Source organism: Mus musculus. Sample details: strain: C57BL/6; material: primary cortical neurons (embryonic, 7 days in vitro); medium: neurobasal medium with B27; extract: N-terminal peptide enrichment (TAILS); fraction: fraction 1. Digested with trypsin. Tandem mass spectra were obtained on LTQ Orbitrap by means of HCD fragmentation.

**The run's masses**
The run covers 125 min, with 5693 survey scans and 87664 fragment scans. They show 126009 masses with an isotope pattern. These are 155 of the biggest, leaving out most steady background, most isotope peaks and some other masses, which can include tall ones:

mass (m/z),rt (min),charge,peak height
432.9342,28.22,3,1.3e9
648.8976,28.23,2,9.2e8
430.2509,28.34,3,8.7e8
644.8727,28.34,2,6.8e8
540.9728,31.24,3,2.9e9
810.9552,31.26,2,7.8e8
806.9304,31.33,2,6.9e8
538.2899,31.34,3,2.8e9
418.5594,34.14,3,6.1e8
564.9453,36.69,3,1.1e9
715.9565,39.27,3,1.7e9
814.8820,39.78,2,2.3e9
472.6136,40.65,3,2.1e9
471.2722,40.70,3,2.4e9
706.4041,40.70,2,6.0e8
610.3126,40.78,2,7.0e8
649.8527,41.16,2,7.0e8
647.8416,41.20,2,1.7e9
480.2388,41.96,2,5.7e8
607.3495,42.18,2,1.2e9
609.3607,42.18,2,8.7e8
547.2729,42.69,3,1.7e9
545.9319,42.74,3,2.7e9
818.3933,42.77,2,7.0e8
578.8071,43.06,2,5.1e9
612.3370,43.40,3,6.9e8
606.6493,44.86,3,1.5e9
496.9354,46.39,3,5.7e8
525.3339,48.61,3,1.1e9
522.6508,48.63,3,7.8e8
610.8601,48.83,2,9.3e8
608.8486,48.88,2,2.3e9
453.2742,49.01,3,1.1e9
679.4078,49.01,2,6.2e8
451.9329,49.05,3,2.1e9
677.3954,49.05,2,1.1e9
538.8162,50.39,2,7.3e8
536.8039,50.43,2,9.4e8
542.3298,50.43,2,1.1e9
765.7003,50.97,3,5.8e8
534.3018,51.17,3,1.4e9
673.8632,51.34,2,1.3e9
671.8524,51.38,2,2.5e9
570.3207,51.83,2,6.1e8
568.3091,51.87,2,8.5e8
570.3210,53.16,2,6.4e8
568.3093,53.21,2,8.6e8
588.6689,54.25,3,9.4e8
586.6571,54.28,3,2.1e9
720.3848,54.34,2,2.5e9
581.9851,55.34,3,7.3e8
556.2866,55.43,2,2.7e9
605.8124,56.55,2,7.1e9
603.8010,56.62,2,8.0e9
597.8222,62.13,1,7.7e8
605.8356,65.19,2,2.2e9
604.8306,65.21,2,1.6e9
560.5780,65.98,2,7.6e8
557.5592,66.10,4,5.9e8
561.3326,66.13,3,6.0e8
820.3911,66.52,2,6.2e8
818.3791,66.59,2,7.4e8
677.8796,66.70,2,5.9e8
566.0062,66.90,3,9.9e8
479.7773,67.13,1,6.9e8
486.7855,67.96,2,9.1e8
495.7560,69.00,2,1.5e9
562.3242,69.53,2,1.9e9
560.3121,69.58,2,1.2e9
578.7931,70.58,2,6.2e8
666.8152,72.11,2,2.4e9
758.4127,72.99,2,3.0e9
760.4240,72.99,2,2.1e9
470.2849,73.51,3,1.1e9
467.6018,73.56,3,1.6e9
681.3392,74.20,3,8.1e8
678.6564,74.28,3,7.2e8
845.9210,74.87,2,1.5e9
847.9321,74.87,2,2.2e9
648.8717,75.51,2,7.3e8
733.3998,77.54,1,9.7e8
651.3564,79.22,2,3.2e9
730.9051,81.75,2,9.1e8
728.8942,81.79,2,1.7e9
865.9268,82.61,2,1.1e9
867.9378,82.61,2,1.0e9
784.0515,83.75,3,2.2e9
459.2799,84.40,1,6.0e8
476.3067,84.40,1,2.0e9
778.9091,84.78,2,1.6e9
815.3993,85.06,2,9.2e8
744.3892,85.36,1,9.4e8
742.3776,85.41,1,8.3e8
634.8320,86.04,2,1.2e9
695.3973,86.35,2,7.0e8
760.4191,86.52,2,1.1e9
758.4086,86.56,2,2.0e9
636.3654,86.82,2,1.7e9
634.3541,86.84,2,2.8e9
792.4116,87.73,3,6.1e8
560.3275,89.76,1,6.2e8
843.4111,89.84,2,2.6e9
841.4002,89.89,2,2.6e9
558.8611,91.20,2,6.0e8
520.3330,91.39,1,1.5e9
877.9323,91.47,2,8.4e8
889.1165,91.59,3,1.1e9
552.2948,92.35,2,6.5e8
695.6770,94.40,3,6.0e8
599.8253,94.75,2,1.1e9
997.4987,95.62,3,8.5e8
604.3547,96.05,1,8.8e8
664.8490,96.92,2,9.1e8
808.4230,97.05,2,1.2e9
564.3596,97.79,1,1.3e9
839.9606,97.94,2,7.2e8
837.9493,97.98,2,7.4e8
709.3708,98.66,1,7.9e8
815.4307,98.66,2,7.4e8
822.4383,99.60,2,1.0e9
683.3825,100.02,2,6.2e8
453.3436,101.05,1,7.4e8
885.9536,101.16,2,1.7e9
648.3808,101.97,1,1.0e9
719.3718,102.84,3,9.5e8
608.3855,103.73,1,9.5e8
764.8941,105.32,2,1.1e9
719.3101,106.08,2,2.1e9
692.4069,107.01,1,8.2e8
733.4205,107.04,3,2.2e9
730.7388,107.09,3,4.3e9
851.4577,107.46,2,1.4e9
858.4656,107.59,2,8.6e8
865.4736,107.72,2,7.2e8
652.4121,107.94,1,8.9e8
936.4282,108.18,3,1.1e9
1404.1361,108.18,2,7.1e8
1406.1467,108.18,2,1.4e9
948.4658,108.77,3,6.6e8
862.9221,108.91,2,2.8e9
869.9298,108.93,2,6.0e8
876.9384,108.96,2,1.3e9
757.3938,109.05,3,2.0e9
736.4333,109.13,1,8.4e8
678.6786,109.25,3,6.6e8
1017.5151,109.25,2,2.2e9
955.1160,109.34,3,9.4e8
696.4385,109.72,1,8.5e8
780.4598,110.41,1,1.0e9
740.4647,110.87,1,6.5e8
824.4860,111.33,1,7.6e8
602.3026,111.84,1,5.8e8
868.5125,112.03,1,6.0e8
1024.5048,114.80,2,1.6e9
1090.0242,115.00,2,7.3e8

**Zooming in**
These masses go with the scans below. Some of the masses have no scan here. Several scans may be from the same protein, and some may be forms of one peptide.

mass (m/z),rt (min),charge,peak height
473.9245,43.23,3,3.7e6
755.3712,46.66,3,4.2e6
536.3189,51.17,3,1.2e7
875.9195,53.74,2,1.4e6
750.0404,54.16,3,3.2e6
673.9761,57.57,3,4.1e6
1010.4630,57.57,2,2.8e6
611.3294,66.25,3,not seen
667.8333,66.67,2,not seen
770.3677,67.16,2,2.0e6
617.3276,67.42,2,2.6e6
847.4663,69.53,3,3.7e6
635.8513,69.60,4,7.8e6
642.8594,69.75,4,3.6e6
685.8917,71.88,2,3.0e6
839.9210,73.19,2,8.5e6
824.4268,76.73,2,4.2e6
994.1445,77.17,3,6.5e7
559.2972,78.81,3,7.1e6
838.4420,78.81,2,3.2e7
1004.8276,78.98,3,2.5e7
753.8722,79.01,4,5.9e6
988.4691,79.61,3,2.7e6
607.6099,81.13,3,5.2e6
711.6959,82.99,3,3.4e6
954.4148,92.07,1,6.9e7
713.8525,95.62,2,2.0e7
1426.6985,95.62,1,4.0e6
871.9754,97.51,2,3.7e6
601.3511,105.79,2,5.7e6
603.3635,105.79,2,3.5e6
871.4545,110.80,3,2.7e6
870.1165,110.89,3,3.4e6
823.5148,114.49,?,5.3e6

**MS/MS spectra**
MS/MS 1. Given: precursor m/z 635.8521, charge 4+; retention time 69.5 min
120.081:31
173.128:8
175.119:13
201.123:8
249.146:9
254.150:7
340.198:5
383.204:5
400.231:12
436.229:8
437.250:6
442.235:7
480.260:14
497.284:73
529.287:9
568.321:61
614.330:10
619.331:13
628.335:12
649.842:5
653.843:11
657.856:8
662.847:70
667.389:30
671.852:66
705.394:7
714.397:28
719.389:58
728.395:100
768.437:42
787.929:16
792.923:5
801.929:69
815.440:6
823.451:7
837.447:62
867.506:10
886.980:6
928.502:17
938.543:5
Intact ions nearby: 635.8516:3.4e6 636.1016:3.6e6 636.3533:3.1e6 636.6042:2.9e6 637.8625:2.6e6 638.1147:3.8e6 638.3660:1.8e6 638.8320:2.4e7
Best match: GAGK[Dimethyl]EAAGK[Dimethyl]SSGPTSLFAVTVAPPGAR
Probability: 35%
Protein: Heterogeneous nuclear ribonucleoprotein U (Hnrnpu, Q8VEK3), if the peptide is right
Labelled peaks:
728.40: b(16)^2
497.28: y(5)
662.85: b(15)-H2O^2
801.93: b(17)^2
671.85: b(15)^2
837.45: b(18)^2
568.32: y(6)
719.39: b(16)-H2O^2
768.44: y(8)
120.08: immonium F
667.39: y(7)
714.40: b(23)^3
928.50: b(20)-H2O^2
480.26: y(5)-NH3
619.33: b(14)-H2O^2
175.12: y(1)
628.34: b(14)^2
400.23: y(4)
867.51: y(9)
529.29: b(12)^2
249.15: y(5)^2
173.13: int(SL-CO)
201.12: int(SL)
886.98: b(19)^2
792.92: b(17)-H2O^2
938.54: y(10)
383.20: y(4)-NH3

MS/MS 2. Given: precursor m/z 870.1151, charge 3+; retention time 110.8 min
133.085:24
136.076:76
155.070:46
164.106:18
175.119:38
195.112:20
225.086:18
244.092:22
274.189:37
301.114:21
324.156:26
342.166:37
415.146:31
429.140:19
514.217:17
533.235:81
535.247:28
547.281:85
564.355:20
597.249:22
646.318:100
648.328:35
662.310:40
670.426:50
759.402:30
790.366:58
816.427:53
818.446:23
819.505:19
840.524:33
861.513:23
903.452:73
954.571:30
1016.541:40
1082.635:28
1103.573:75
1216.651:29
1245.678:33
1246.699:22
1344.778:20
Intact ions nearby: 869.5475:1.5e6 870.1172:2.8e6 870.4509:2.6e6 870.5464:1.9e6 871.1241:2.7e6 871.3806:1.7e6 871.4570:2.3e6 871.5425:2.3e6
Best match: [Dimethyl]-NDFQLIGIQDGYLSLLQDSGEVR
Probability: 90%
Protein: Eukaryotic translation initiation factor 5A-1 (Eif5a, P63242)
Labelled peaks:
646.32: b(5)
547.28: y(5)
533.24: b(4)
136.08: immonium Y
1103.57: y(10)
903.45: y(8)
790.37: y(7)
816.43: b(7)
662.31: y(6)
1016.54: y(9)
175.12: y(1)
274.19: y(2)
759.40: b(6)
1216.65: y(11)
244.09: int(QD)
301.11: int(QDG)

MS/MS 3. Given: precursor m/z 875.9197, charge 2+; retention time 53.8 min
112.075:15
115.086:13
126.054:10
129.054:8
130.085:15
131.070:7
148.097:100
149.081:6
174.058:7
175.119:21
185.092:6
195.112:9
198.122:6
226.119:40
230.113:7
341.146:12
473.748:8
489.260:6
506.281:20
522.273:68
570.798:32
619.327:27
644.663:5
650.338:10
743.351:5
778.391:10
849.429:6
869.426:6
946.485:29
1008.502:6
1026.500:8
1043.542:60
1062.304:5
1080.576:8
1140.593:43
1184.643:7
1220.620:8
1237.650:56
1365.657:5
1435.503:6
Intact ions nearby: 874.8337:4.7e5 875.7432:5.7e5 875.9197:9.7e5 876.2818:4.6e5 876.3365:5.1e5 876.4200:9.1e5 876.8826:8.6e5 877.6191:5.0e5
Best match: [Acetyl]-MDPQPPPPAQGSPPHR
Probability: 99%
Protein: Zinc finger protein 579 (Znf579, Q80VM4)
Labelled peaks:
522.27: y(10)^2
1043.54: y(10)
1237.65: y(12)
1140.59: y(11)
226.12: int(PQ)
570.80: y(11)^2
946.49: y(9)
619.33: y(12)^2
175.12: y(1)
506.28: y(4)
341.15: int(DPQ)
650.34: y(6)
778.39: y(7)
195.11: int(PP)
473.75: y(9)^2
1026.50: y(10)-NH3
1220.62: y(12)-NH3
174.06: b(1)
849.43: y(8)
185.09: int(SP)
198.12: int(PQ-CO)
489.26: y(4)-NH3

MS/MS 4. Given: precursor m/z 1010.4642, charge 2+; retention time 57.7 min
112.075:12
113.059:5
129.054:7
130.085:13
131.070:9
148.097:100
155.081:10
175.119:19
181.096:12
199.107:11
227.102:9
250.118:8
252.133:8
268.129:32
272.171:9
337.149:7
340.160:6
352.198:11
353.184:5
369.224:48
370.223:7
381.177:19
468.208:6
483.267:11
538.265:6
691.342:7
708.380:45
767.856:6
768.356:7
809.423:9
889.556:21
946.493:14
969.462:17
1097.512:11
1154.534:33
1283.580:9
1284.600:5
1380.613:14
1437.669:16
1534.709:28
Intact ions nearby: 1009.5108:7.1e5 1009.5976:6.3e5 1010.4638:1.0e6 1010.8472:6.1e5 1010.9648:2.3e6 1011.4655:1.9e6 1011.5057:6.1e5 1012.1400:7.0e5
Best match: [Acetyl]-ASPTSPGPEGGAC[Carbamidomethyl]TPQNPPR
Probability: 99%
Protein: Isoform 2 of Ankyrin-2 (Ank2, Q8C8R3-2)
Labelled peaks:
369.22: y(3)
708.38: y(6)
1154.53: y(11)
1534.71: y(15)
175.12: y(1)
381.18: b(4)-H2O
969.46: y(8)
1437.67: y(14)
181.10: int(PT-H2O)
1097.51: y(10)
199.11: int(PT)
483.27: y(4)
352.20: y(3)-NH3
155.08: int(PG)
227.10: int(PE)
1283.58: y(12)
272.17: y(2)
809.42: y(7)
252.13: int(PGP)
768.36: y(15)^2 isotope
767.86: y(15)^2
340.16: int(PQN)
468.21: b(5)-H2O

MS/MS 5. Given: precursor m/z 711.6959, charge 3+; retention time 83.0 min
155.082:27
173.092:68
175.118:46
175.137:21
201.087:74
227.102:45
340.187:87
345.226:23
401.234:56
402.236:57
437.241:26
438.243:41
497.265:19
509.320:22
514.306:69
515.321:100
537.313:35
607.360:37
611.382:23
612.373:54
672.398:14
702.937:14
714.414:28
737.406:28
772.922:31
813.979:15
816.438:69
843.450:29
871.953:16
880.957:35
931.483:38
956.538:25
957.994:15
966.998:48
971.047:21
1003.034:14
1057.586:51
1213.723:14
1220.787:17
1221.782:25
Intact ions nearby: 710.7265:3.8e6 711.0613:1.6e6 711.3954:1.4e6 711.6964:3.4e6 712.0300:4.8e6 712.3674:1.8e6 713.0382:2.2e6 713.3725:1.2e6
Best match: AEATESAMEK[Dimethyl]TLETVPLER
Probability: 90%
Protein: Heterogeneous nuclear ribonucleoproteins A2/B1 (Hnrnpa2b1, A0ABA7IW04)
Labelled peaks:
340.19: int(PLE)
201.09: b(2)
816.44: y(14)^2
173.09: a(2)
1057.59: y(9)
967.00: y(17)^2
175.12: y(1)
931.48: y(16)^2
607.36: y(10)^2
880.96: y(15)^2
772.92: y(13)^2
843.45: y(7)
714.41: y(6)
737.41: y(12)^2
956.54: y(8)
497.27: y(4)-NH3
871.95: y(15)-H2O^2
957.99: y(17)-H2O^2
1213.72: y(10)

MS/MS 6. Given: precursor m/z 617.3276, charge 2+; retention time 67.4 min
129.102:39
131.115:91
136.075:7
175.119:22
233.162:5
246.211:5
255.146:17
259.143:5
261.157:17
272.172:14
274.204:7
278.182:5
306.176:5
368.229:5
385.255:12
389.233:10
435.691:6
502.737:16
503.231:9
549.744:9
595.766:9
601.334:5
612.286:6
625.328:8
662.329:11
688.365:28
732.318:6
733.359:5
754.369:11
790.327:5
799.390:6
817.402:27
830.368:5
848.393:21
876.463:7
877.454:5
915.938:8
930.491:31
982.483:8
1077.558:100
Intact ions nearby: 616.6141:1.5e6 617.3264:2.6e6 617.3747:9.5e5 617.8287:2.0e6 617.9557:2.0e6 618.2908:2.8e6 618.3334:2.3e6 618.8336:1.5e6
Best match: [Dimethyl]-QFLESSELPR
Probability: 90%
Protein: Sorting nexin-2 (Snx2, Q9CWK8)
Labelled peaks:
1077.56: y(9)
129.10: a(1)
930.49: y(8)
688.37: y(6)
817.40: y(7)
175.12: y(1)
255.15: y(2)-NH3
272.17: y(2)
385.26: y(3)
799.39: y(7)-H2O
601.33: y(5)
368.23: y(3)-NH3

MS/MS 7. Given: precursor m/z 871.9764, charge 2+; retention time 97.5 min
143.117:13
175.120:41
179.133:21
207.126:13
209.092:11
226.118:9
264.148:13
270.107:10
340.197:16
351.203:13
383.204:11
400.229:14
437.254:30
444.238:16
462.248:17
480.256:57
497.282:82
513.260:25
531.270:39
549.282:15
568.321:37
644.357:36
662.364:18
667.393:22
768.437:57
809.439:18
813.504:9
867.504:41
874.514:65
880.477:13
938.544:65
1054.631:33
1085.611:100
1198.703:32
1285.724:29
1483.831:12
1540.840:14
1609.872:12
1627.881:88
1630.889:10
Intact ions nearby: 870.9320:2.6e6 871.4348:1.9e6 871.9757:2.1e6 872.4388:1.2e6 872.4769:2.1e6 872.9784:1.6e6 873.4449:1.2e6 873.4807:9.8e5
Best match: [Dimethyl]-SSGPTSLFAVTVAPPGAR
Probability: 90%
Protein: Heterogeneous nuclear ribonucleoprotein U (Hnrnpu, Q8VEK3)
Labelled peaks:
1085.61: y(11)
1627.88: y(17)
497.28: y(5)
938.54: y(10)
480.26: y(5)-NH3
768.44: y(8)
867.50: y(9)
175.12: y(1)
568.32: y(6)
1198.70: y(12)
1285.72: y(13)
667.39: y(7)
400.23: y(4)
1540.84: y(16)
1609.87: y(17)-H2O
1483.83: y(15)
383.20: y(4)-NH3
226.12: int(PGA)

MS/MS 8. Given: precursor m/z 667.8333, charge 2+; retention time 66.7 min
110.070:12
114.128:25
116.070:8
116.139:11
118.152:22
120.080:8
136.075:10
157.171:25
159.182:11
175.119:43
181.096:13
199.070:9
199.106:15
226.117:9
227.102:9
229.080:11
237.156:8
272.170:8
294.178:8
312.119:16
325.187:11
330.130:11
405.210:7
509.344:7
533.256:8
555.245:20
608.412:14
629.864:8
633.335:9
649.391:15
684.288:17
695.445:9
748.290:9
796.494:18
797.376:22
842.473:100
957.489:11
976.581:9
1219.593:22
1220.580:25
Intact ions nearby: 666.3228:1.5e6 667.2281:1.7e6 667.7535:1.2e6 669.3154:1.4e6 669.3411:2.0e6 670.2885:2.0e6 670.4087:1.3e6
Best match: [Dimethyl]-SFDDPIVQTER
Probability: 90%
Protein: Heat shock 70 kDa protein 4L (Hspa4l, P48722)
Labelled peaks:
842.47: y(7)
175.12: y(1)
1219.59: y(10)
120.08: immonium F
116.07: b(1)
405.21: y(3)

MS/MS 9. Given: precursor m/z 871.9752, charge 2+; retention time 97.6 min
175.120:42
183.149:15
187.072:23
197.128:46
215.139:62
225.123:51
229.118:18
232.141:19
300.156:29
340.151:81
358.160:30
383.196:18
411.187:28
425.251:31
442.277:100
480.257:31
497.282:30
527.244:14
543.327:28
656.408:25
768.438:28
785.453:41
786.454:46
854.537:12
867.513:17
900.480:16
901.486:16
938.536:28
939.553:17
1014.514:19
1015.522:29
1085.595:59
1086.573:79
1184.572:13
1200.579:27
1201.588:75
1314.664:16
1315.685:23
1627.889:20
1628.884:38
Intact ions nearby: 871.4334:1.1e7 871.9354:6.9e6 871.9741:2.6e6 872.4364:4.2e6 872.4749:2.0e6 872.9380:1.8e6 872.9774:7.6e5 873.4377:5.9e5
Best match: [Dimethyl]-SSGPTSLFAVTVAPPGAR
Probability: 40%
Protein: Heterogeneous nuclear ribonucleoprotein U (Hnrnpu, Q8VEK3), if the peptide is right
Labelled peaks:
1085.60: y(11)
175.12: y(1)
1628.88: y(17) isotope
480.26: y(5)-NH3
425.25: y(9)-H2O^2
497.28: y(5)
768.44: y(8)
938.54: y(10)
1627.89: y(17)
383.20: y(4)-NH3
867.51: y(9)
527.24: b(6)-H2O

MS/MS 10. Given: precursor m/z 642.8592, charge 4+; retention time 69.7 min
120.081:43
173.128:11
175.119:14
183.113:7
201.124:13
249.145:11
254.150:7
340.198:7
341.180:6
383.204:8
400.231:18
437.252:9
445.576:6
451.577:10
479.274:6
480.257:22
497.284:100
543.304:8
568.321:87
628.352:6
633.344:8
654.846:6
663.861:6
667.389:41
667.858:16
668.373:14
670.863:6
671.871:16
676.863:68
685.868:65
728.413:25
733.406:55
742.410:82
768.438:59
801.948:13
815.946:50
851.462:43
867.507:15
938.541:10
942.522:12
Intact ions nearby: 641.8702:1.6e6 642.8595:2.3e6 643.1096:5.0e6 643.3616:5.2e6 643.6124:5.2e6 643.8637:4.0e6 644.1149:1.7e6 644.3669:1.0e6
Best match: [Dimethyl]-GAGK[Dimethyl]EAAGK[Dimethyl]SSGPTSLFAVTVAPPGAR
Probability: 40%
Protein: Heterogeneous nuclear ribonucleoprotein U (Hnrnpu, Q8VEK3), if the peptide is right
Labelled peaks:
497.28: y(5)
568.32: y(6)
742.41: b(16)^2
676.86: b(15)-H2O^2
685.87: b(15)^2
768.44: y(8)
733.41: b(16)-H2O^2
815.95: b(17)^2
120.08: immonium F
851.46: b(18)^2
667.39: y(7)
480.26: y(5)-NH3
400.23: y(4)
867.51: y(9)
175.12: y(1)
201.12: int(SL)
942.52: b(20)-H2O^2
173.13: int(SL-CO)
249.15: y(5)^2
938.54: y(10)
543.30: b(12)^2
633.34: b(14)-H2O^2
383.20: y(4)-NH3
183.11: int(SL-H2O)
341.18: b(8)-NH3^2

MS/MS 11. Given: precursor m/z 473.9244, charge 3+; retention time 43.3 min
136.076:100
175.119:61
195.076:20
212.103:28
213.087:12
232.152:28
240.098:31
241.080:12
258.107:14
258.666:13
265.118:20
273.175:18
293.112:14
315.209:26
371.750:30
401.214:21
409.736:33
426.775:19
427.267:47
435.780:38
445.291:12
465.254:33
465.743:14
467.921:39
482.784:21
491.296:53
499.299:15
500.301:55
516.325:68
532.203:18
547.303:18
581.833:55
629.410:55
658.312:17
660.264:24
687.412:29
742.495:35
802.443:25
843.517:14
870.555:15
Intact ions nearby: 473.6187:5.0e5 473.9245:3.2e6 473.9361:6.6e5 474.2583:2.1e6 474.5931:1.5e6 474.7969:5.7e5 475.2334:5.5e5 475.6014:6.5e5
Best match: QEYEQLIAK[Dimethyl]NR
Probability: 90%
Protein: Keratin, type I cytoskeletal 9 (KRT9, P35527, Homo sapiens) (or a close relative), a common contaminant
Labelled peaks:
136.08: immonium Y
516.33: y(4)
175.12: y(1)
581.83: y(9)^2
629.41: y(5)
500.30: y(8)^2
491.30: y(8)-H2O^2
427.27: y(7)-NH3^2
467.92: prec-H2O^3
435.78: y(7)^2
742.50: y(6)
240.10: b(2)-H2O
371.75: y(6)^2
315.21: y(5)^2
660.26: b(5)-H2O
265.12: int(EY-CO)
532.20: b(4)-H2O
870.56: y(7)
499.30: y(4)-NH3
258.11: b(2)
293.11: int(EY)
258.67: y(4)^2
445.29: y(3)
241.08: b(2)-NH3

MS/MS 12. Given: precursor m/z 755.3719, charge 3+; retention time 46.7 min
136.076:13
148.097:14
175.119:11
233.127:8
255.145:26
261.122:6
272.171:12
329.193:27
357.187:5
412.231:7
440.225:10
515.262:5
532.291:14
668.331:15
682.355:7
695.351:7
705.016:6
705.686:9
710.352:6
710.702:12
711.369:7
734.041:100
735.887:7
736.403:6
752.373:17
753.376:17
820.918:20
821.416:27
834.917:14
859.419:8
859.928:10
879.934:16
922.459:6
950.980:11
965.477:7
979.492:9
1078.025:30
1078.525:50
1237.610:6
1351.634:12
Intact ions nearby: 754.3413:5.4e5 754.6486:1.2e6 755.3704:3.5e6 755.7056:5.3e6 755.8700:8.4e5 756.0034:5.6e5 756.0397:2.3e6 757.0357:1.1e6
Best match: R[Dimethyl]GDM[Oxidation]PQR[Dimethyl]GGGGGSGGIGYPYPR
Probability: 40%
Protein: Heterogeneous nuclear ribonucleoprotein U (Hnrnpu, Q8VEK3) (or a close relative), if the peptide is right
Labelled peaks:
734.04: prec-CH4SO^3
329.19: a(3)
255.15: y(2)-NH3
752.37: y(6)
532.29: y(4)
136.08: immonium Y
272.17: y(2)
1351.63: y(15)
175.12: y(1)
440.23: b(4)-CH4SO
979.49: y(9)
695.35: y(5)
1237.61: y(13)
357.19: b(3)
515.26: y(4)-NH3

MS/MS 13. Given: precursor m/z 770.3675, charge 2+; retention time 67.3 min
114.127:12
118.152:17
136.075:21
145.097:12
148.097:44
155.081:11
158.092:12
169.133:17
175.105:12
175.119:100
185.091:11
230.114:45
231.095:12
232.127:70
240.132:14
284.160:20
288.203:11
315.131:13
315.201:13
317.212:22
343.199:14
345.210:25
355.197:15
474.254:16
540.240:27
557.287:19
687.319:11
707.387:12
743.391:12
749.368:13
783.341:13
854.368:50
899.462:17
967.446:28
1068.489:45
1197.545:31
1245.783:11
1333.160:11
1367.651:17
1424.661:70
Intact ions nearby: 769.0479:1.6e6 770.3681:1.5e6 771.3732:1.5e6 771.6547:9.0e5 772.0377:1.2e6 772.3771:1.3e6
Best match: [Dimethyl]-SGGIETIANEYSDR
Probability: 90%
Protein: Heat shock 70 kDa protein 4L (Hspa4l, P48722)
Labelled peaks:
175.12: y(1)
1424.66: y(13)
854.37: y(7)
1068.49: y(9)
230.11: b(3)
1197.55: y(10)
967.45: y(8)
540.24: y(4)
136.08: immonium Y
1367.65: y(12)
343.20: b(4)
783.34: y(6)
315.20: a(4)
315.13: int(ANE)
158.09: y(1)-NH3
145.10: a(2)
155.08: b(2)-H2O

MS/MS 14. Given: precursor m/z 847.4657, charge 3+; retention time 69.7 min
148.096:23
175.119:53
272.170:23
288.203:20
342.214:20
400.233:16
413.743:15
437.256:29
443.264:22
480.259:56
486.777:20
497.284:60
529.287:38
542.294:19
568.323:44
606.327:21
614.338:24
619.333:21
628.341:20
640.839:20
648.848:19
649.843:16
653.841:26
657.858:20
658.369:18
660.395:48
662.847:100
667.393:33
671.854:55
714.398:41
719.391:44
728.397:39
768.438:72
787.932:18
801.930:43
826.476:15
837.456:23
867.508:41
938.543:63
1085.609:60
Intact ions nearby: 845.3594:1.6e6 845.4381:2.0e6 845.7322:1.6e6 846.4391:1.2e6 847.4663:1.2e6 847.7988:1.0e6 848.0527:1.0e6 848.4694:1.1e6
Relative to scan 7, this peptide measures about 797.44 Da heavier. Recurring here: scan 7's y(4), y(5), y(6), y(7), y(8), y(9), y(10) and y(11).
Best match: GAGK[Dimethyl]EAAGK[Dimethyl]SSGPTSLFAVTVAPPGAR
Probability: 85%
Protein: Heterogeneous nuclear ribonucleoprotein U (Hnrnpu, Q8VEK3)
Labelled peaks:
662.85: b(15)-H2O^2
768.44: y(8)
938.54: y(10)
497.28: y(5)
1085.61: y(11)
480.26: y(5)-NH3
671.85: b(15)^2
175.12: y(1)
568.32: y(6)
719.39: b(16)-H2O^2
801.93: b(17)^2
867.51: y(9)
728.40: b(16)^2
529.29: b(12)^2
667.39: y(7)
837.46: b(18)^2
619.33: b(14)-H2O^2
628.34: b(14)^2
342.21: b(4)
542.29: b(6)
400.23: y(4)
826.48: b(9)
413.74: b(9)^2

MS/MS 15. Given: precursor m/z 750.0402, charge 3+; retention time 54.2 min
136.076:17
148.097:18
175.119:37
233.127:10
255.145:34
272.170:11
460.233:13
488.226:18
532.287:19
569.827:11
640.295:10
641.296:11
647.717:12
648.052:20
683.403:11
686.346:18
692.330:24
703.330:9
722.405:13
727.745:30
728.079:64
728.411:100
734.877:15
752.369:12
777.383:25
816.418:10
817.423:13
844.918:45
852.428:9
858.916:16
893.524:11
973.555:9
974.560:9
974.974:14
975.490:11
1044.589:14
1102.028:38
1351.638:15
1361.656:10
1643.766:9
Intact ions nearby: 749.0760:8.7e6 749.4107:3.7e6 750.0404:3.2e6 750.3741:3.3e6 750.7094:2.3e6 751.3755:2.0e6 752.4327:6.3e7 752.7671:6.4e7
Best match: R[Dimethyl]GDMPQR[Dimethyl]GGGGGSGGIGYPYPR
Probability: 35%
Protein: Heterogeneous nuclear ribonucleoprotein U (Hnrnpu, Q8VEK3) (or a close relative), if the peptide is right
Labelled peaks:
175.12: y(1)
255.15: y(2)-NH3
777.38: b(17)^2
692.33: b(15)^2
532.29: y(4)
488.23: b(4)
136.08: immonium Y
858.92: b(18)^2
1351.64: y(15)
460.23: a(4)
752.37: y(6)
272.17: y(2)

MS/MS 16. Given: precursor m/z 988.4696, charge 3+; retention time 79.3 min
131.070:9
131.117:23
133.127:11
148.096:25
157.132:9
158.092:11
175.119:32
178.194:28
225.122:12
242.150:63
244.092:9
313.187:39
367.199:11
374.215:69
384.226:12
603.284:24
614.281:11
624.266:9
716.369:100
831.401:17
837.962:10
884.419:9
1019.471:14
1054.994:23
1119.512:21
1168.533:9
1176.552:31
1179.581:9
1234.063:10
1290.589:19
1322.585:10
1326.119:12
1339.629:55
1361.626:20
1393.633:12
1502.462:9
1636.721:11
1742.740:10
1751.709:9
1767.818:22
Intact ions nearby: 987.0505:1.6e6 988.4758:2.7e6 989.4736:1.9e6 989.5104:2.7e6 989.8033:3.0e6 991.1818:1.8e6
Best match: LQAALDNEAGGRPAMEPGN[Ammonia-loss]GSLDLGGDAAGR
Probability: 70%
Protein: Heterogeneous nuclear ribonucleoprotein U (Hnrnpu, Q8VEK3), if the peptide is right
Labelled peaks:
716.37: y(8)
374.22: y(4)
242.15: b(2)
1339.63: y(15)
313.19: b(3)
175.12: y(1)
1176.55: y(25)^2
603.28: y(7)
1054.99: y(23)^2
1767.82: y(19)
1119.51: y(24)^2
1361.63: y(29)^2
1290.59: y(27)^2
831.40: y(9)
1019.47: y(22)^2
384.23: b(4)
1326.12: y(28)^2
225.12: b(2)-NH3
158.09: y(1)-NH3
367.20: b(4)-NH3
1234.06: y(26)^2
1322.59: y(15)-NH3
244.09: int(NE)
1168.53: y(13)-NH3
1179.58: b(12)-NH3

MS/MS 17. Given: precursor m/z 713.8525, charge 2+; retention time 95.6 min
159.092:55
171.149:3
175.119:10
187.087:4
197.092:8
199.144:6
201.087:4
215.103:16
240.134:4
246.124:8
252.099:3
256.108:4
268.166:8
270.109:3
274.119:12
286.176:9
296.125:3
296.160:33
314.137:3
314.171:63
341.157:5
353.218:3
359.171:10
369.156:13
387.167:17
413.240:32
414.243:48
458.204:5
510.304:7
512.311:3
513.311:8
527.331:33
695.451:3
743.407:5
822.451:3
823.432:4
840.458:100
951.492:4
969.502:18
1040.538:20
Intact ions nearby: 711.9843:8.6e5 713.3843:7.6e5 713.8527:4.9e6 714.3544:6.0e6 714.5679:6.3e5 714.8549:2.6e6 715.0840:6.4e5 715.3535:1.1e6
Best match: [Acetyl]-ASWAEPSEPAALR
Probability: 99%
Protein: Peptidyl-prolyl cis-trans isomerase FKBP8 (Fkbp8, O35465)
Labelled peaks:
840.46: y(8)
159.09: immonium W
527.33: y(5)
1040.54: y(10)
969.50: y(9)
387.17: b(3)
369.16: b(3)-H2O
274.12: int(SW)
175.12: y(1)
359.17: a(3)
246.12: int(SW-CO)
510.30: y(5)-NH3
458.20: b(4)
743.41: y(7)
951.49: y(9)-H2O
256.11: int(SW-H2O)
201.09: b(2)
240.13: int(PAA)
823.43: y(8)-NH3
296.13: int(EPS-H2O)
822.45: y(8)-H2O
353.22: int(PAAL)
314.14: int(EPS)

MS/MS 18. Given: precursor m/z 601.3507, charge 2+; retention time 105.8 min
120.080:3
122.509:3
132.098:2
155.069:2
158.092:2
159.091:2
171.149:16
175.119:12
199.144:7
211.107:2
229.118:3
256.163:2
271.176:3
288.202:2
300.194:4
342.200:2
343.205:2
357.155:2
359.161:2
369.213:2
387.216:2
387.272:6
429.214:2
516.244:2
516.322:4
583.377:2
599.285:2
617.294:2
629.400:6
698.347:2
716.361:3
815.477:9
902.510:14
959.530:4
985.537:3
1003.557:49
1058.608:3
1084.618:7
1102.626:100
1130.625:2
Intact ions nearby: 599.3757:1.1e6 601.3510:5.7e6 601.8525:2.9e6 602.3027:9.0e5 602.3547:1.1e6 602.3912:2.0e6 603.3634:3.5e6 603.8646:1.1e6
Best match: [Dimethyl]-AVTSWLEVLR
Probability: 90%
Protein: Protein DPCD (Dpcd, Q8BPA8)
Labelled peaks:
1102.63: y(9)
1003.56: y(8)
171.15: a(2)
902.51: y(7)
175.12: y(1)
815.48: y(6)
199.14: b(2)
1084.62: y(9)-H2O
387.27: y(3)
629.40: y(5)
300.19: b(3)
229.12: int(EV)
271.18: y(2)-NH3
369.21: b(4)-H2O
159.09: immonium W
211.11: int(EV-H2O)
158.09: y(1)-NH3
288.20: y(2)
516.24: int(SWLE)
342.20: int(LEV)
429.21: int(WLE)

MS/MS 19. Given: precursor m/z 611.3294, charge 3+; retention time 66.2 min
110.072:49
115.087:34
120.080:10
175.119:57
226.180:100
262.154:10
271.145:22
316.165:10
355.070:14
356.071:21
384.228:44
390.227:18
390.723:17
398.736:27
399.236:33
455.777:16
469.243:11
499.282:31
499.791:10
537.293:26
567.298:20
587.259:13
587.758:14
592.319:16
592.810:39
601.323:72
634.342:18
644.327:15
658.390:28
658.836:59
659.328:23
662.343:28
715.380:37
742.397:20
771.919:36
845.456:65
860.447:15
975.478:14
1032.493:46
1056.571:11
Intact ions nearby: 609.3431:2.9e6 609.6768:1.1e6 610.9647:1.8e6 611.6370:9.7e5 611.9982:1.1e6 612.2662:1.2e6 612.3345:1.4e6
Best match: [Dimethyl]-NFILDQTNVSAAAQRR
Probability: 90%
Protein: Heterogeneous nuclear ribonucleoprotein U (Hnrnpu, Q8VEK3)
Labelled peaks:
601.32: y(11)^2
845.46: y(15)^2
658.84: y(12)^2
175.12: y(1)
592.81: y(11)-NH3^2
715.38: y(13)^2
771.92: y(14)^2
115.09: a(1)
537.29: y(10)^2
742.40: y(7)-NH3
592.32: y(11)-H2O^2
860.45: b(7)
262.15: a(2)
120.08: immonium F

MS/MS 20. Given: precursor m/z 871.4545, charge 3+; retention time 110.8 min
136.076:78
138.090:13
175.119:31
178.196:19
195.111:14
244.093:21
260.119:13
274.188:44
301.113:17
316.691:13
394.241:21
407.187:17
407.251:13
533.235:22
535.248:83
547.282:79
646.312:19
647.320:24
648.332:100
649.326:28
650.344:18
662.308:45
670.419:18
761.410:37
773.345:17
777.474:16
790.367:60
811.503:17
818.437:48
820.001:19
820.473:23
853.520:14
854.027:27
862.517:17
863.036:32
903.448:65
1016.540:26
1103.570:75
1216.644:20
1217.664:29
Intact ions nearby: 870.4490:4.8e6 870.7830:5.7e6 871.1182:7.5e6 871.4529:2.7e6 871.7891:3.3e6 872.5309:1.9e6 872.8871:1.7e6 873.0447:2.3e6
Best match: [Dimethyl:2H(4)]-NDFQLIGIQDGYLSLLQDSGEVR
Probability: 40%
Protein: Eukaryotic translation initiation factor 5A-1 (Eif5a, P63242), if the peptide is right
Labelled peaks:
547.28: y(5)
136.08: immonium Y
1103.57: y(10)
903.45: y(8)
790.37: y(7)
662.31: y(6)
274.19: y(2)
175.12: y(1)
1016.54: y(9)
244.09: int(QD)
1216.64: y(11)
650.34: b(5)
773.35: y(7)-NH3
301.11: int(QDG)

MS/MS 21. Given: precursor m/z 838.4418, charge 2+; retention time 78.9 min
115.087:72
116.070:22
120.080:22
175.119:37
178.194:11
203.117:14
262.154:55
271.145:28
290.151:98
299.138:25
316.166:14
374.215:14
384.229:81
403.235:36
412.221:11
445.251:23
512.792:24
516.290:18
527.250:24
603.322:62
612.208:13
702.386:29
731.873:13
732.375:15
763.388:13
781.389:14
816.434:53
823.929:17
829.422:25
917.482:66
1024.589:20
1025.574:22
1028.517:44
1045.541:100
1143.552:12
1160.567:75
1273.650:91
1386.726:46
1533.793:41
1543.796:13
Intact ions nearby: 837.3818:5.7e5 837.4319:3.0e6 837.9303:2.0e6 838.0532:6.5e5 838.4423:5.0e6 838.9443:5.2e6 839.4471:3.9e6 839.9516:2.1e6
Best match: [Dimethyl]-NFILDQTNVSAAAQR
Probability: 90%
Protein: Heterogeneous nuclear ribonucleoprotein U (Hnrnpu, Q8VEK3)
Labelled peaks:
1045.54: y(10)
290.15: b(2)
1273.65: y(12)
1160.57: y(11)
115.09: a(1)
917.48: y(9)
603.32: y(6)
262.15: a(2)
816.43: y(8)
1386.73: y(13)
1028.52: y(10)-NH3
1533.79: y(14)
175.12: y(1)
403.24: b(3)
702.39: y(7)
445.25: y(4)
120.08: immonium F
516.29: y(5)
374.22: y(3)

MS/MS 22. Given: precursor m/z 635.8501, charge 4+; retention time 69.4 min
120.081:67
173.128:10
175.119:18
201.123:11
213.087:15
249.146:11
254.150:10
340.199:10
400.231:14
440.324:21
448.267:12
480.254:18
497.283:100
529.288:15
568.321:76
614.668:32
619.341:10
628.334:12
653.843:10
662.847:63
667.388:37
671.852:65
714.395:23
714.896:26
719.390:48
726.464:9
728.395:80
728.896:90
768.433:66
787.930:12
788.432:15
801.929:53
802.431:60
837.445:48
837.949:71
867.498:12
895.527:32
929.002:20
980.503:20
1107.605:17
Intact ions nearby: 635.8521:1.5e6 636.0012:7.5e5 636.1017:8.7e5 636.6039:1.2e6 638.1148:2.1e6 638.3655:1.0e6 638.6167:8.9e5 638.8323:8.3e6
Best match: GAGK[Dimethyl]EAAGK[Dimethyl]SSGPTSLFAVTVAPPGAR
Probability: 35%
Protein: Heterogeneous nuclear ribonucleoprotein U (Hnrnpu, Q8VEK3), if the peptide is right
Labelled peaks:
497.28: y(5)
728.90: b(16)^2 isotope
728.40: b(16)^2
568.32: y(6)
837.95: b(18)^2 isotope
120.08: immonium F
768.43: y(8)
671.85: b(15)^2
662.85: b(15)-H2O^2
802.43: b(17)^2 isotope
801.93: b(17)^2
837.45: b(18)^2
719.39: b(16)-H2O^2
667.39: y(7)
714.40: b(23)^3
480.25: y(5)-NH3
175.12: y(1)
529.29: b(12)^2
400.23: y(4)
628.33: b(14)^2
867.50: y(9)
201.12: int(SL)
249.15: y(5)^2
173.13: int(SL-CO)

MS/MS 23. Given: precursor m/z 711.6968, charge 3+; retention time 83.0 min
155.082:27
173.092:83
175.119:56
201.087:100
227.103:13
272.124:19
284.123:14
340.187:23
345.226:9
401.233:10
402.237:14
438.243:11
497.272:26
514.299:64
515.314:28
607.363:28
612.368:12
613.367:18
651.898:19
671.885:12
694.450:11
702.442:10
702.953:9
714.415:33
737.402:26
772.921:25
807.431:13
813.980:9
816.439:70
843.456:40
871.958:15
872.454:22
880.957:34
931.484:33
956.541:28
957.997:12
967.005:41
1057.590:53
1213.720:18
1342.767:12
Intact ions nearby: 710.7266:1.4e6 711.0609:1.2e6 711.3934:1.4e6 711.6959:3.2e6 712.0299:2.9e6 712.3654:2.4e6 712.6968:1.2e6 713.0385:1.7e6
Same precursor as scan 5 and at about the same time. The peaks in common include that scan's y(10), y(10)^2, y(12)^2, y(13)^2, y(14)^2, y(15)^2, y(16)^2 and y(17)^2.
Best match: AEATESAMEK[Dimethyl]TLETVPLER
Probability: 90%
Protein: Heterogeneous nuclear ribonucleoproteins A2/B1 (Hnrnpa2b1, A0ABA7IW04)
Labelled peaks:
201.09: b(2)
173.09: a(2)
816.44: y(14)^2
514.30: y(4)
175.12: y(1)
1057.59: y(9)
967.01: y(17)^2
843.46: y(7)
880.96: y(15)^2
931.48: y(16)^2
714.42: y(6)
956.54: y(8)
607.36: y(10)^2
737.40: y(12)^2
497.27: y(4)-NH3
772.92: y(13)^2
340.19: int(PLE)
872.45: y(15)-NH3^2
272.12: b(3)
1213.72: y(10)
613.37: y(5)
871.96: y(15)-H2O^2
807.43: y(14)-H2O^2
671.89: y(11)^2
1342.77: y(11)
958.00: y(17)-H2O^2

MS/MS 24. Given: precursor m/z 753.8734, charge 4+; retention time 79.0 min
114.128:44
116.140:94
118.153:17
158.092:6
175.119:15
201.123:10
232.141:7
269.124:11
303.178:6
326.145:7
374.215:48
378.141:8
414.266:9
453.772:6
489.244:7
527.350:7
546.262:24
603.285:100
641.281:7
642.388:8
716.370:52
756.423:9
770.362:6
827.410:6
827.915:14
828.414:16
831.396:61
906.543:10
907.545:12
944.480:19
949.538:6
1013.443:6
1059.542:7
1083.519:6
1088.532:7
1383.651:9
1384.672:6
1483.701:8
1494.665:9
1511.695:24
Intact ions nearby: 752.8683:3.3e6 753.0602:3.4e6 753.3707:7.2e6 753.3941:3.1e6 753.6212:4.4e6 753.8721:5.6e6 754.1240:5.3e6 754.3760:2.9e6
Best match: [Dimethyl:2H(4)]-LQAALDNEAGGRPAMEPGNGSLDLGGDAAGR
Probability: 40%
Protein: Heterogeneous nuclear ribonucleoprotein U (Hnrnpu, Q8VEK3), if the peptide is right
Labelled peaks:
603.29: y(7)
831.40: y(9)
716.37: y(8)
374.22: y(4)
546.26: y(6)
944.48: y(10)
118.15: a(1)
175.12: y(1)
269.12: int(PGN)
201.12: int(SL)
489.24: y(5)
326.15: int(PGNG)
1088.53: y(12)
232.14: y(2)
158.09: y(1)-NH3
303.18: y(3)

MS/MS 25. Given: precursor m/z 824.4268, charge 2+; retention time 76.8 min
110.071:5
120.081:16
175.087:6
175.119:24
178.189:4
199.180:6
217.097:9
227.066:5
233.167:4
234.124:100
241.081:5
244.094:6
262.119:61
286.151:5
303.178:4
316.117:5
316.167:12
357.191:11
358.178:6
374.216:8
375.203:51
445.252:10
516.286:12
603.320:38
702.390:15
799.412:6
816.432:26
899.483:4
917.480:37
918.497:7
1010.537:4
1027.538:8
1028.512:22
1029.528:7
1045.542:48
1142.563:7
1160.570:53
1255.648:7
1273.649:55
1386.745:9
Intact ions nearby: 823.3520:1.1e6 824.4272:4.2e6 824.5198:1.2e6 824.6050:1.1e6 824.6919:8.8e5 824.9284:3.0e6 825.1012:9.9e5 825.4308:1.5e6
Relative to scan 21, this peptide measures about 28.03 Da lighter. The peaks in common include that scan's y(4), y(5), y(7), y(8), y(9), y(11), y(12) and y(13). Moved by the same mass: scan 21's b(2) to 262.12, b(3) to 375.20.
Best match: NFILDQTNVSAAAQR
Probability: 99%
Protein: Heterogeneous nuclear ribonucleoprotein U (Hnrnpu, Q8VEK3)
Labelled peaks:
234.12: a(2)
262.12: b(2)
1273.65: y(12)
1160.57: y(11)
375.20: b(3)
1045.54: b(9)
603.32: b(5)
917.48: y(9)
816.43: y(8)
175.12: y(1)
1028.51: b(9)-NH3
120.08: immonium F
702.39: y(7)
516.29: y(5)
357.19: b(3)-H2O
445.25: y(4)
1386.75: y(13)
374.22: y(3)
1142.56: y(11)-H2O
1255.65: y(12)-H2O
244.09: int(DQ)
358.18: b(3)-NH3
799.41: y(8)-NH3
286.15: y(2)-NH3
303.18: y(2)

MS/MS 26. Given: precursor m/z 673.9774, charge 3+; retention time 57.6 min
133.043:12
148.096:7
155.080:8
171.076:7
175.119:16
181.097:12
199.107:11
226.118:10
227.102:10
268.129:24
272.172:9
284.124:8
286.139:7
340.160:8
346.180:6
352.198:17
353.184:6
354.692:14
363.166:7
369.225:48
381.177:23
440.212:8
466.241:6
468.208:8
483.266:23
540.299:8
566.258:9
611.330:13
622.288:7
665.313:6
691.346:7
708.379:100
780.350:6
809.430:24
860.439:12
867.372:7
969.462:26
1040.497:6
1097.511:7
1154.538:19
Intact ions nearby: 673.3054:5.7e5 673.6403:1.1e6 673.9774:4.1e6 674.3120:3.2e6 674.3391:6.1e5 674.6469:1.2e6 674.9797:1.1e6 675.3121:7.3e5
The same neutral mass as scan 4, at another charge and at about the same time. The peaks in common include that scan's y(2), y(3), y(4), y(6), y(7), y(8), y(10) and y(11).
Best match: [Acetyl]-ASPTSPGPEGGAC[Carbamidomethyl]TPQNPPR
Probability: 99%
Protein: Isoform 2 of Ankyrin-2 (Ank2, Q8C8R3-2)
Labelled peaks:
708.38: y(6)
369.23: y(3)
969.46: y(8)
268.13: int(SPT-H2O)
809.43: y(7)
381.18: b(4)-H2O
483.27: y(4)
1154.54: y(11)
352.20: y(3)-NH3
175.12: y(1)
354.69: y(6)^2
611.33: y(5)
133.04: immonium C(cam)
181.10: int(PT-H2O)
199.11: int(PT)
227.10: int(PE)
226.12: int(PQ)
272.17: y(2)
340.16: int(PQN)
440.21: int(PTSPG)
284.12: int(GPE)
468.21: b(5)-H2O
155.08: int(PG)
691.35: y(6)-NH3
622.29: b(7)-H2O
1097.51: y(10)
286.14: int(SPT)
466.24: y(4)-NH3
1040.50: y(9)
346.18: y(6)-NH3^2

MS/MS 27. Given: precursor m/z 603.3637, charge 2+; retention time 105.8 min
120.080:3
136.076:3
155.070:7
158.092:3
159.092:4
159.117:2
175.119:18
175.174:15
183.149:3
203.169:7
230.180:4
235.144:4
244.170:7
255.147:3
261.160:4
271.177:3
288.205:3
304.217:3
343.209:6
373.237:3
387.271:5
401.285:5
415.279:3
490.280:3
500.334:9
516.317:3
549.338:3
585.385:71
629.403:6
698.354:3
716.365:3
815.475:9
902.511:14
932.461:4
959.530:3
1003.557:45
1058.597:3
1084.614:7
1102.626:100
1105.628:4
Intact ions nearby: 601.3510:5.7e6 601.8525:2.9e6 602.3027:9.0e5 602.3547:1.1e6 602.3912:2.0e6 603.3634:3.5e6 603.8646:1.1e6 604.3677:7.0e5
Compared with scan 18, the neutral mass is about 4.03 Da heavier. Shared peaks include scan 18's y(1), y(2), y(3), y(5), y(6), y(7), y(8) and y(9). Moved by the same mass: scan 18's b(2) to 203.17, b(3) to 304.22.
Best match: [Dimethyl:2H(4)]-AVTSWLEVLR
Probability: 90%
Protein: Protein DPCD (Dpcd, Q8BPA8)
Labelled peaks:
1102.63: y(9)
1003.56: y(8)
175.12: y(1)
175.17: a(2)
902.51: y(7)
815.48: y(6)
1084.61: y(9)-H2O
203.17: b(2)
629.40: y(5)
387.27: y(3)
159.09: immonium W
373.24: b(4)-H2O
304.22: b(3)
271.18: y(2)-NH3
158.09: y(1)-NH3
516.32: y(4)
288.21: y(2)

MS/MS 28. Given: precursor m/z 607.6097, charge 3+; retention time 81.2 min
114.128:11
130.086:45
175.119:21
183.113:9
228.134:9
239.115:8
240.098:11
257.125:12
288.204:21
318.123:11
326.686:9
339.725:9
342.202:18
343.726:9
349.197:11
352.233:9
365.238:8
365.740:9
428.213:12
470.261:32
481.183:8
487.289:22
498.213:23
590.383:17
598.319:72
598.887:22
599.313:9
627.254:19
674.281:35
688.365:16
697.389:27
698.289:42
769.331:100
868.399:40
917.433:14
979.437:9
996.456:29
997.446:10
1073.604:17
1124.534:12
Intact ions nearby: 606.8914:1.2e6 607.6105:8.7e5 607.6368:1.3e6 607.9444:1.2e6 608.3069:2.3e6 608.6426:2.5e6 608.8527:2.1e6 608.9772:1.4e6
Best match: [Dimethyl]-EAAQMDMVNDGVEDLR
Probability: 40%
Protein: Glutathione S-transferase P 1 (Gstp1, P19157), if the peptide is right
Labelled peaks:
130.09: a(1)
674.28: b(6)
288.20: y(2)
175.12: y(1)
688.37: y(6)
917.43: y(8)
428.21: b(4)

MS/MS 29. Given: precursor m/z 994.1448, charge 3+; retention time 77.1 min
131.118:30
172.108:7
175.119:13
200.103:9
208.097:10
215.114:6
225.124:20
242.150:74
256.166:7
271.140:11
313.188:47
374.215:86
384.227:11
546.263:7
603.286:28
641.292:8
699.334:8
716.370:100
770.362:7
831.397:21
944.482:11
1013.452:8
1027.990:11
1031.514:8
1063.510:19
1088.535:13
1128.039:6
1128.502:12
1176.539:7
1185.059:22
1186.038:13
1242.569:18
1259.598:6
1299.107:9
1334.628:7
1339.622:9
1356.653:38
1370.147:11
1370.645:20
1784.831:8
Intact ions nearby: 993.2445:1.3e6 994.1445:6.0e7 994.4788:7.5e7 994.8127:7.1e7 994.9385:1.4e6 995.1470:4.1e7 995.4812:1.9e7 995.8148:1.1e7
Best match: LQAALDNEAGGRPAMEPGNGSLDLGGDAAGR
Probability: 99%
Protein: Heterogeneous nuclear ribonucleoprotein U (Hnrnpu, Q8VEK3)
Labelled peaks:
716.37: y(8)
374.22: y(4)
242.15: b(2)
313.19: b(3)
1356.65: y(15)
603.29: y(7)
1185.06: y(25)^2
831.40: y(9)
1370.65: y(29)^2 isotope
225.12: b(2)-NH3
1063.51: y(23)^2
1242.57: y(26)^2
175.12: y(1)
1088.54: y(12)
271.14: int(QAA)
1027.99: y(22)^2
384.23: b(4)
1370.15: y(29)^2
944.48: y(10)
1339.62: b(28)^2
200.10: int(QA)
1299.11: y(27)^2
1784.83: y(19)
1031.51: y(11)
1176.54: y(25)-NH3^2
1334.63: y(28)^2
172.11: int(QA-CO)
256.17: int(AAL)
546.26: y(6)
1259.60: y(14)
215.11: y(2)-NH3
1128.04: y(24)^2

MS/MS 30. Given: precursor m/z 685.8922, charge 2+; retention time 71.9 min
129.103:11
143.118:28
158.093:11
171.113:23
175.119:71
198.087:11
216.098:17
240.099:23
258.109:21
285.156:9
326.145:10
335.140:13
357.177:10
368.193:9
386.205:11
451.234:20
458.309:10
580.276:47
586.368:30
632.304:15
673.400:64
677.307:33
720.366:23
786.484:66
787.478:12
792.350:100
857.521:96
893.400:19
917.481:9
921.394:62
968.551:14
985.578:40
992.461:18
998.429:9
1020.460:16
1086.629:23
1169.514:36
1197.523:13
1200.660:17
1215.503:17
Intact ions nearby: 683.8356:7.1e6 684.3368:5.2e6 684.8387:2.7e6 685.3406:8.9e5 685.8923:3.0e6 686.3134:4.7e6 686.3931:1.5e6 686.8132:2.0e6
Best match: AVNTQALSGAGILR
Probability: 99%
Protein: Sorting nexin-2 (Snx2, Q9CWK8)
Labelled peaks:
857.52: y(9)
175.12: y(1)
786.48: y(8)
673.40: y(7)
985.58: y(10)
586.37: y(6)
143.12: a(2)
1086.63: y(11)
171.11: b(2)
216.10: int(NT)
968.55: y(10)-NH3
158.09: y(1)-NH3
386.21: b(4)
198.09: int(NT-H2O)
458.31: y(4)
368.19: b(4)-H2O
285.16: b(3)

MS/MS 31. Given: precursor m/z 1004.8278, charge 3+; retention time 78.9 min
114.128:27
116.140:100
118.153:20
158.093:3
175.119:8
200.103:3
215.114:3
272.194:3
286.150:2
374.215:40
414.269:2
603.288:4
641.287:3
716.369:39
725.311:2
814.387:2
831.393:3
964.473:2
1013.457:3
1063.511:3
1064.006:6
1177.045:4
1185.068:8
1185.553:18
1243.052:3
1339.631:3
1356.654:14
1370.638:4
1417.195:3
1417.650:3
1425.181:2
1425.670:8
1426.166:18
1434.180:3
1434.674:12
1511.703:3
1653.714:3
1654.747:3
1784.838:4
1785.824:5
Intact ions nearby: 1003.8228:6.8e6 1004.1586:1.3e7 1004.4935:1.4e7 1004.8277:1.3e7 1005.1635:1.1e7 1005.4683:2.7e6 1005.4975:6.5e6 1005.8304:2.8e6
Best match: [Dimethyl:2H(4)]-LQAALDNEAGGRPAMEPGNGSLDLGGDAAGR
Probability: 40%
Protein: Heterogeneous nuclear ribonucleoprotein U (Hnrnpu, Q8VEK3), if the peptide is right
Labelled peaks:
374.22: y(4)
716.37: y(8)
118.15: a(1)
1185.55: y(13)-NH3
1426.17: y(30)-NH3^2 isotope
1356.65: y(15)
1185.07: y(25)^2
175.12: y(1)
1425.67: y(30)-NH3^2
1064.01: y(23)^2 isotope
603.29: y(7)
1784.84: y(19)
1063.51: y(23)^2
1434.18: y(30)^2
158.09: y(1)-NH3
1339.63: y(15)-NH3
831.39: y(9)
215.11: y(2)-NH3
200.10: int(QA)
286.15: y(3)-NH3
1425.18: y(30)-H2O^2

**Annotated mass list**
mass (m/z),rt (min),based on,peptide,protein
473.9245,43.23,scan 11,QEYEQLIAK[Dimethyl]NR,"KRT9 of Homo sapiens (or a close relative), a contaminant"
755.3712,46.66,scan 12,R[Dimethyl]GDM[Oxidation]PQR[Dimethyl]GGGGGSGGIGYPYPR (only a guess),"Hnrnpu (or a close relative), if the peptide is right"
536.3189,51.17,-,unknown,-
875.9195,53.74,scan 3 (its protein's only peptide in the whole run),[Acetyl]-MDPQPPPPAQGSPPHR,Znf579 (rests on one peptide)
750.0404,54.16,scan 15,R[Dimethyl]GDMPQR[Dimethyl]GGGGGSGGIGYPYPR (only a guess),"Hnrnpu (or a close relative), if the peptide is right"
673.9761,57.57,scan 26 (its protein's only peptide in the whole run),[Acetyl]-ASPTSPGPEGGAC[Carbamidomethyl]TPQNPPR,Ank2 (rests on one peptide)
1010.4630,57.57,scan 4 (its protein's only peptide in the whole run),[Acetyl]-ASPTSPGPEGGAC[Carbamidomethyl]TPQNPPR,Ank2 (rests on one peptide)
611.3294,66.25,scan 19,[Dimethyl]-NFILDQTNVSAAAQRR,Hnrnpu
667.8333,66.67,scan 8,[Dimethyl]-SFDDPIVQTER,Hspa4l
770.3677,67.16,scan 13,[Dimethyl]-SGGIETIANEYSDR,Hspa4l
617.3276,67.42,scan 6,[Dimethyl]-QFLESSELPR,Snx2
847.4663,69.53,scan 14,GAGK[Dimethyl]EAAGK[Dimethyl]SSGPTSLFAVTVAPPGAR,Hnrnpu
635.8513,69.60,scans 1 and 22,GAGK[Dimethyl]EAAGK[Dimethyl]SSGPTSLFAVTVAPPGAR (only a guess),"Hnrnpu, if the peptide is right"
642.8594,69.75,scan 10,[Dimethyl]-GAGK[Dimethyl]EAAGK[Dimethyl]SSGPTSLFAVTVAPPGAR (only a guess),"Hnrnpu, if the peptide is right"
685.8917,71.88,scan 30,AVNTQALSGAGILR,Snx2
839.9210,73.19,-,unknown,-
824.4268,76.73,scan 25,NFILDQTNVSAAAQR,Hnrnpu
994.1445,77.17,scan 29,LQAALDNEAGGRPAMEPGNGSLDLGGDAAGR,Hnrnpu
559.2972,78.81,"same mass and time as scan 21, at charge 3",[Dimethyl]-NFILDQTNVSAAAQR,Hnrnpu
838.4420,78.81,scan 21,[Dimethyl]-NFILDQTNVSAAAQR,Hnrnpu
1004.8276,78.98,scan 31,[Dimethyl:2H(4)]-LQAALDNEAGGRPAMEPGNGSLDLGGDAAGR (only a guess),"Hnrnpu, if the peptide is right"
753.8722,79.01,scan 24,[Dimethyl:2H(4)]-LQAALDNEAGGRPAMEPGNGSLDLGGDAAGR (only a guess),"Hnrnpu, if the peptide is right"
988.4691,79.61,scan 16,LQAALDNEAGGRPAMEPGN[Ammonia-loss]GSLDLGGDAAGR (uncertain),"Hnrnpu, if the peptide is right"
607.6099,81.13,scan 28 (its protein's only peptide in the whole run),[Dimethyl]-EAAQMDMVNDGVEDLR (only a guess),"Gstp1, if the peptide is right (rests on one peptide)"
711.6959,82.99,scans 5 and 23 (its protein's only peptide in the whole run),AEATESAMEK[Dimethyl]TLETVPLER,Hnrnpa2b1 (rests on one peptide)
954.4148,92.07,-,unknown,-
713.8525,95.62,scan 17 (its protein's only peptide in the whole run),[Acetyl]-ASWAEPSEPAALR,Fkbp8 (rests on one peptide)
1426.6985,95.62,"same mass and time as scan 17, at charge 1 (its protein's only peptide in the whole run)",[Acetyl]-ASWAEPSEPAALR,Fkbp8 (rests on one peptide)
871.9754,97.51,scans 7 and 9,[Dimethyl]-SSGPTSLFAVTVAPPGAR,Hnrnpu
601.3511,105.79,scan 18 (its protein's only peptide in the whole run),[Dimethyl]-AVTSWLEVLR,Dpcd (rests on one peptide)
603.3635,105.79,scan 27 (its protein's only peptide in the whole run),[Dimethyl:2H(4)]-AVTSWLEVLR,Dpcd (rests on one peptide)
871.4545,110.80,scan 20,[Dimethyl:2H(4)]-NDFQLIGIQDGYLSLLQDSGEVR (only a guess),"Eif5a, if the peptide is right"
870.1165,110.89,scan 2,[Dimethyl]-NDFQLIGIQDGYLSLLQDSGEVR,Eif5a
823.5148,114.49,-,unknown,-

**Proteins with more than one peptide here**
- Scans 6 and 30: 2 peptides of Sorting nexin-2 (Snx2, Q9CWK8). These scans cover residues 260-283 of its 519 residues.
- Scans 7, 14, 19, 21, 25 and 29: 5 peptides of Heterogeneous nuclear ribonucleoprotein U (Hnrnpu, Q8VEK3). These scans cover residues 38-68, 173-199 and 552-567 of its 800 residues. Scans 1, 9, 10, 12, 15, 16, 22, 24 and 31 may belong here too.
- Scans 8 and 13: 2 peptides of Heat shock 70 kDa protein 4L (Hspa4l, P48722). These scans cover residues 20-33 and 74-84 of its 838 residues.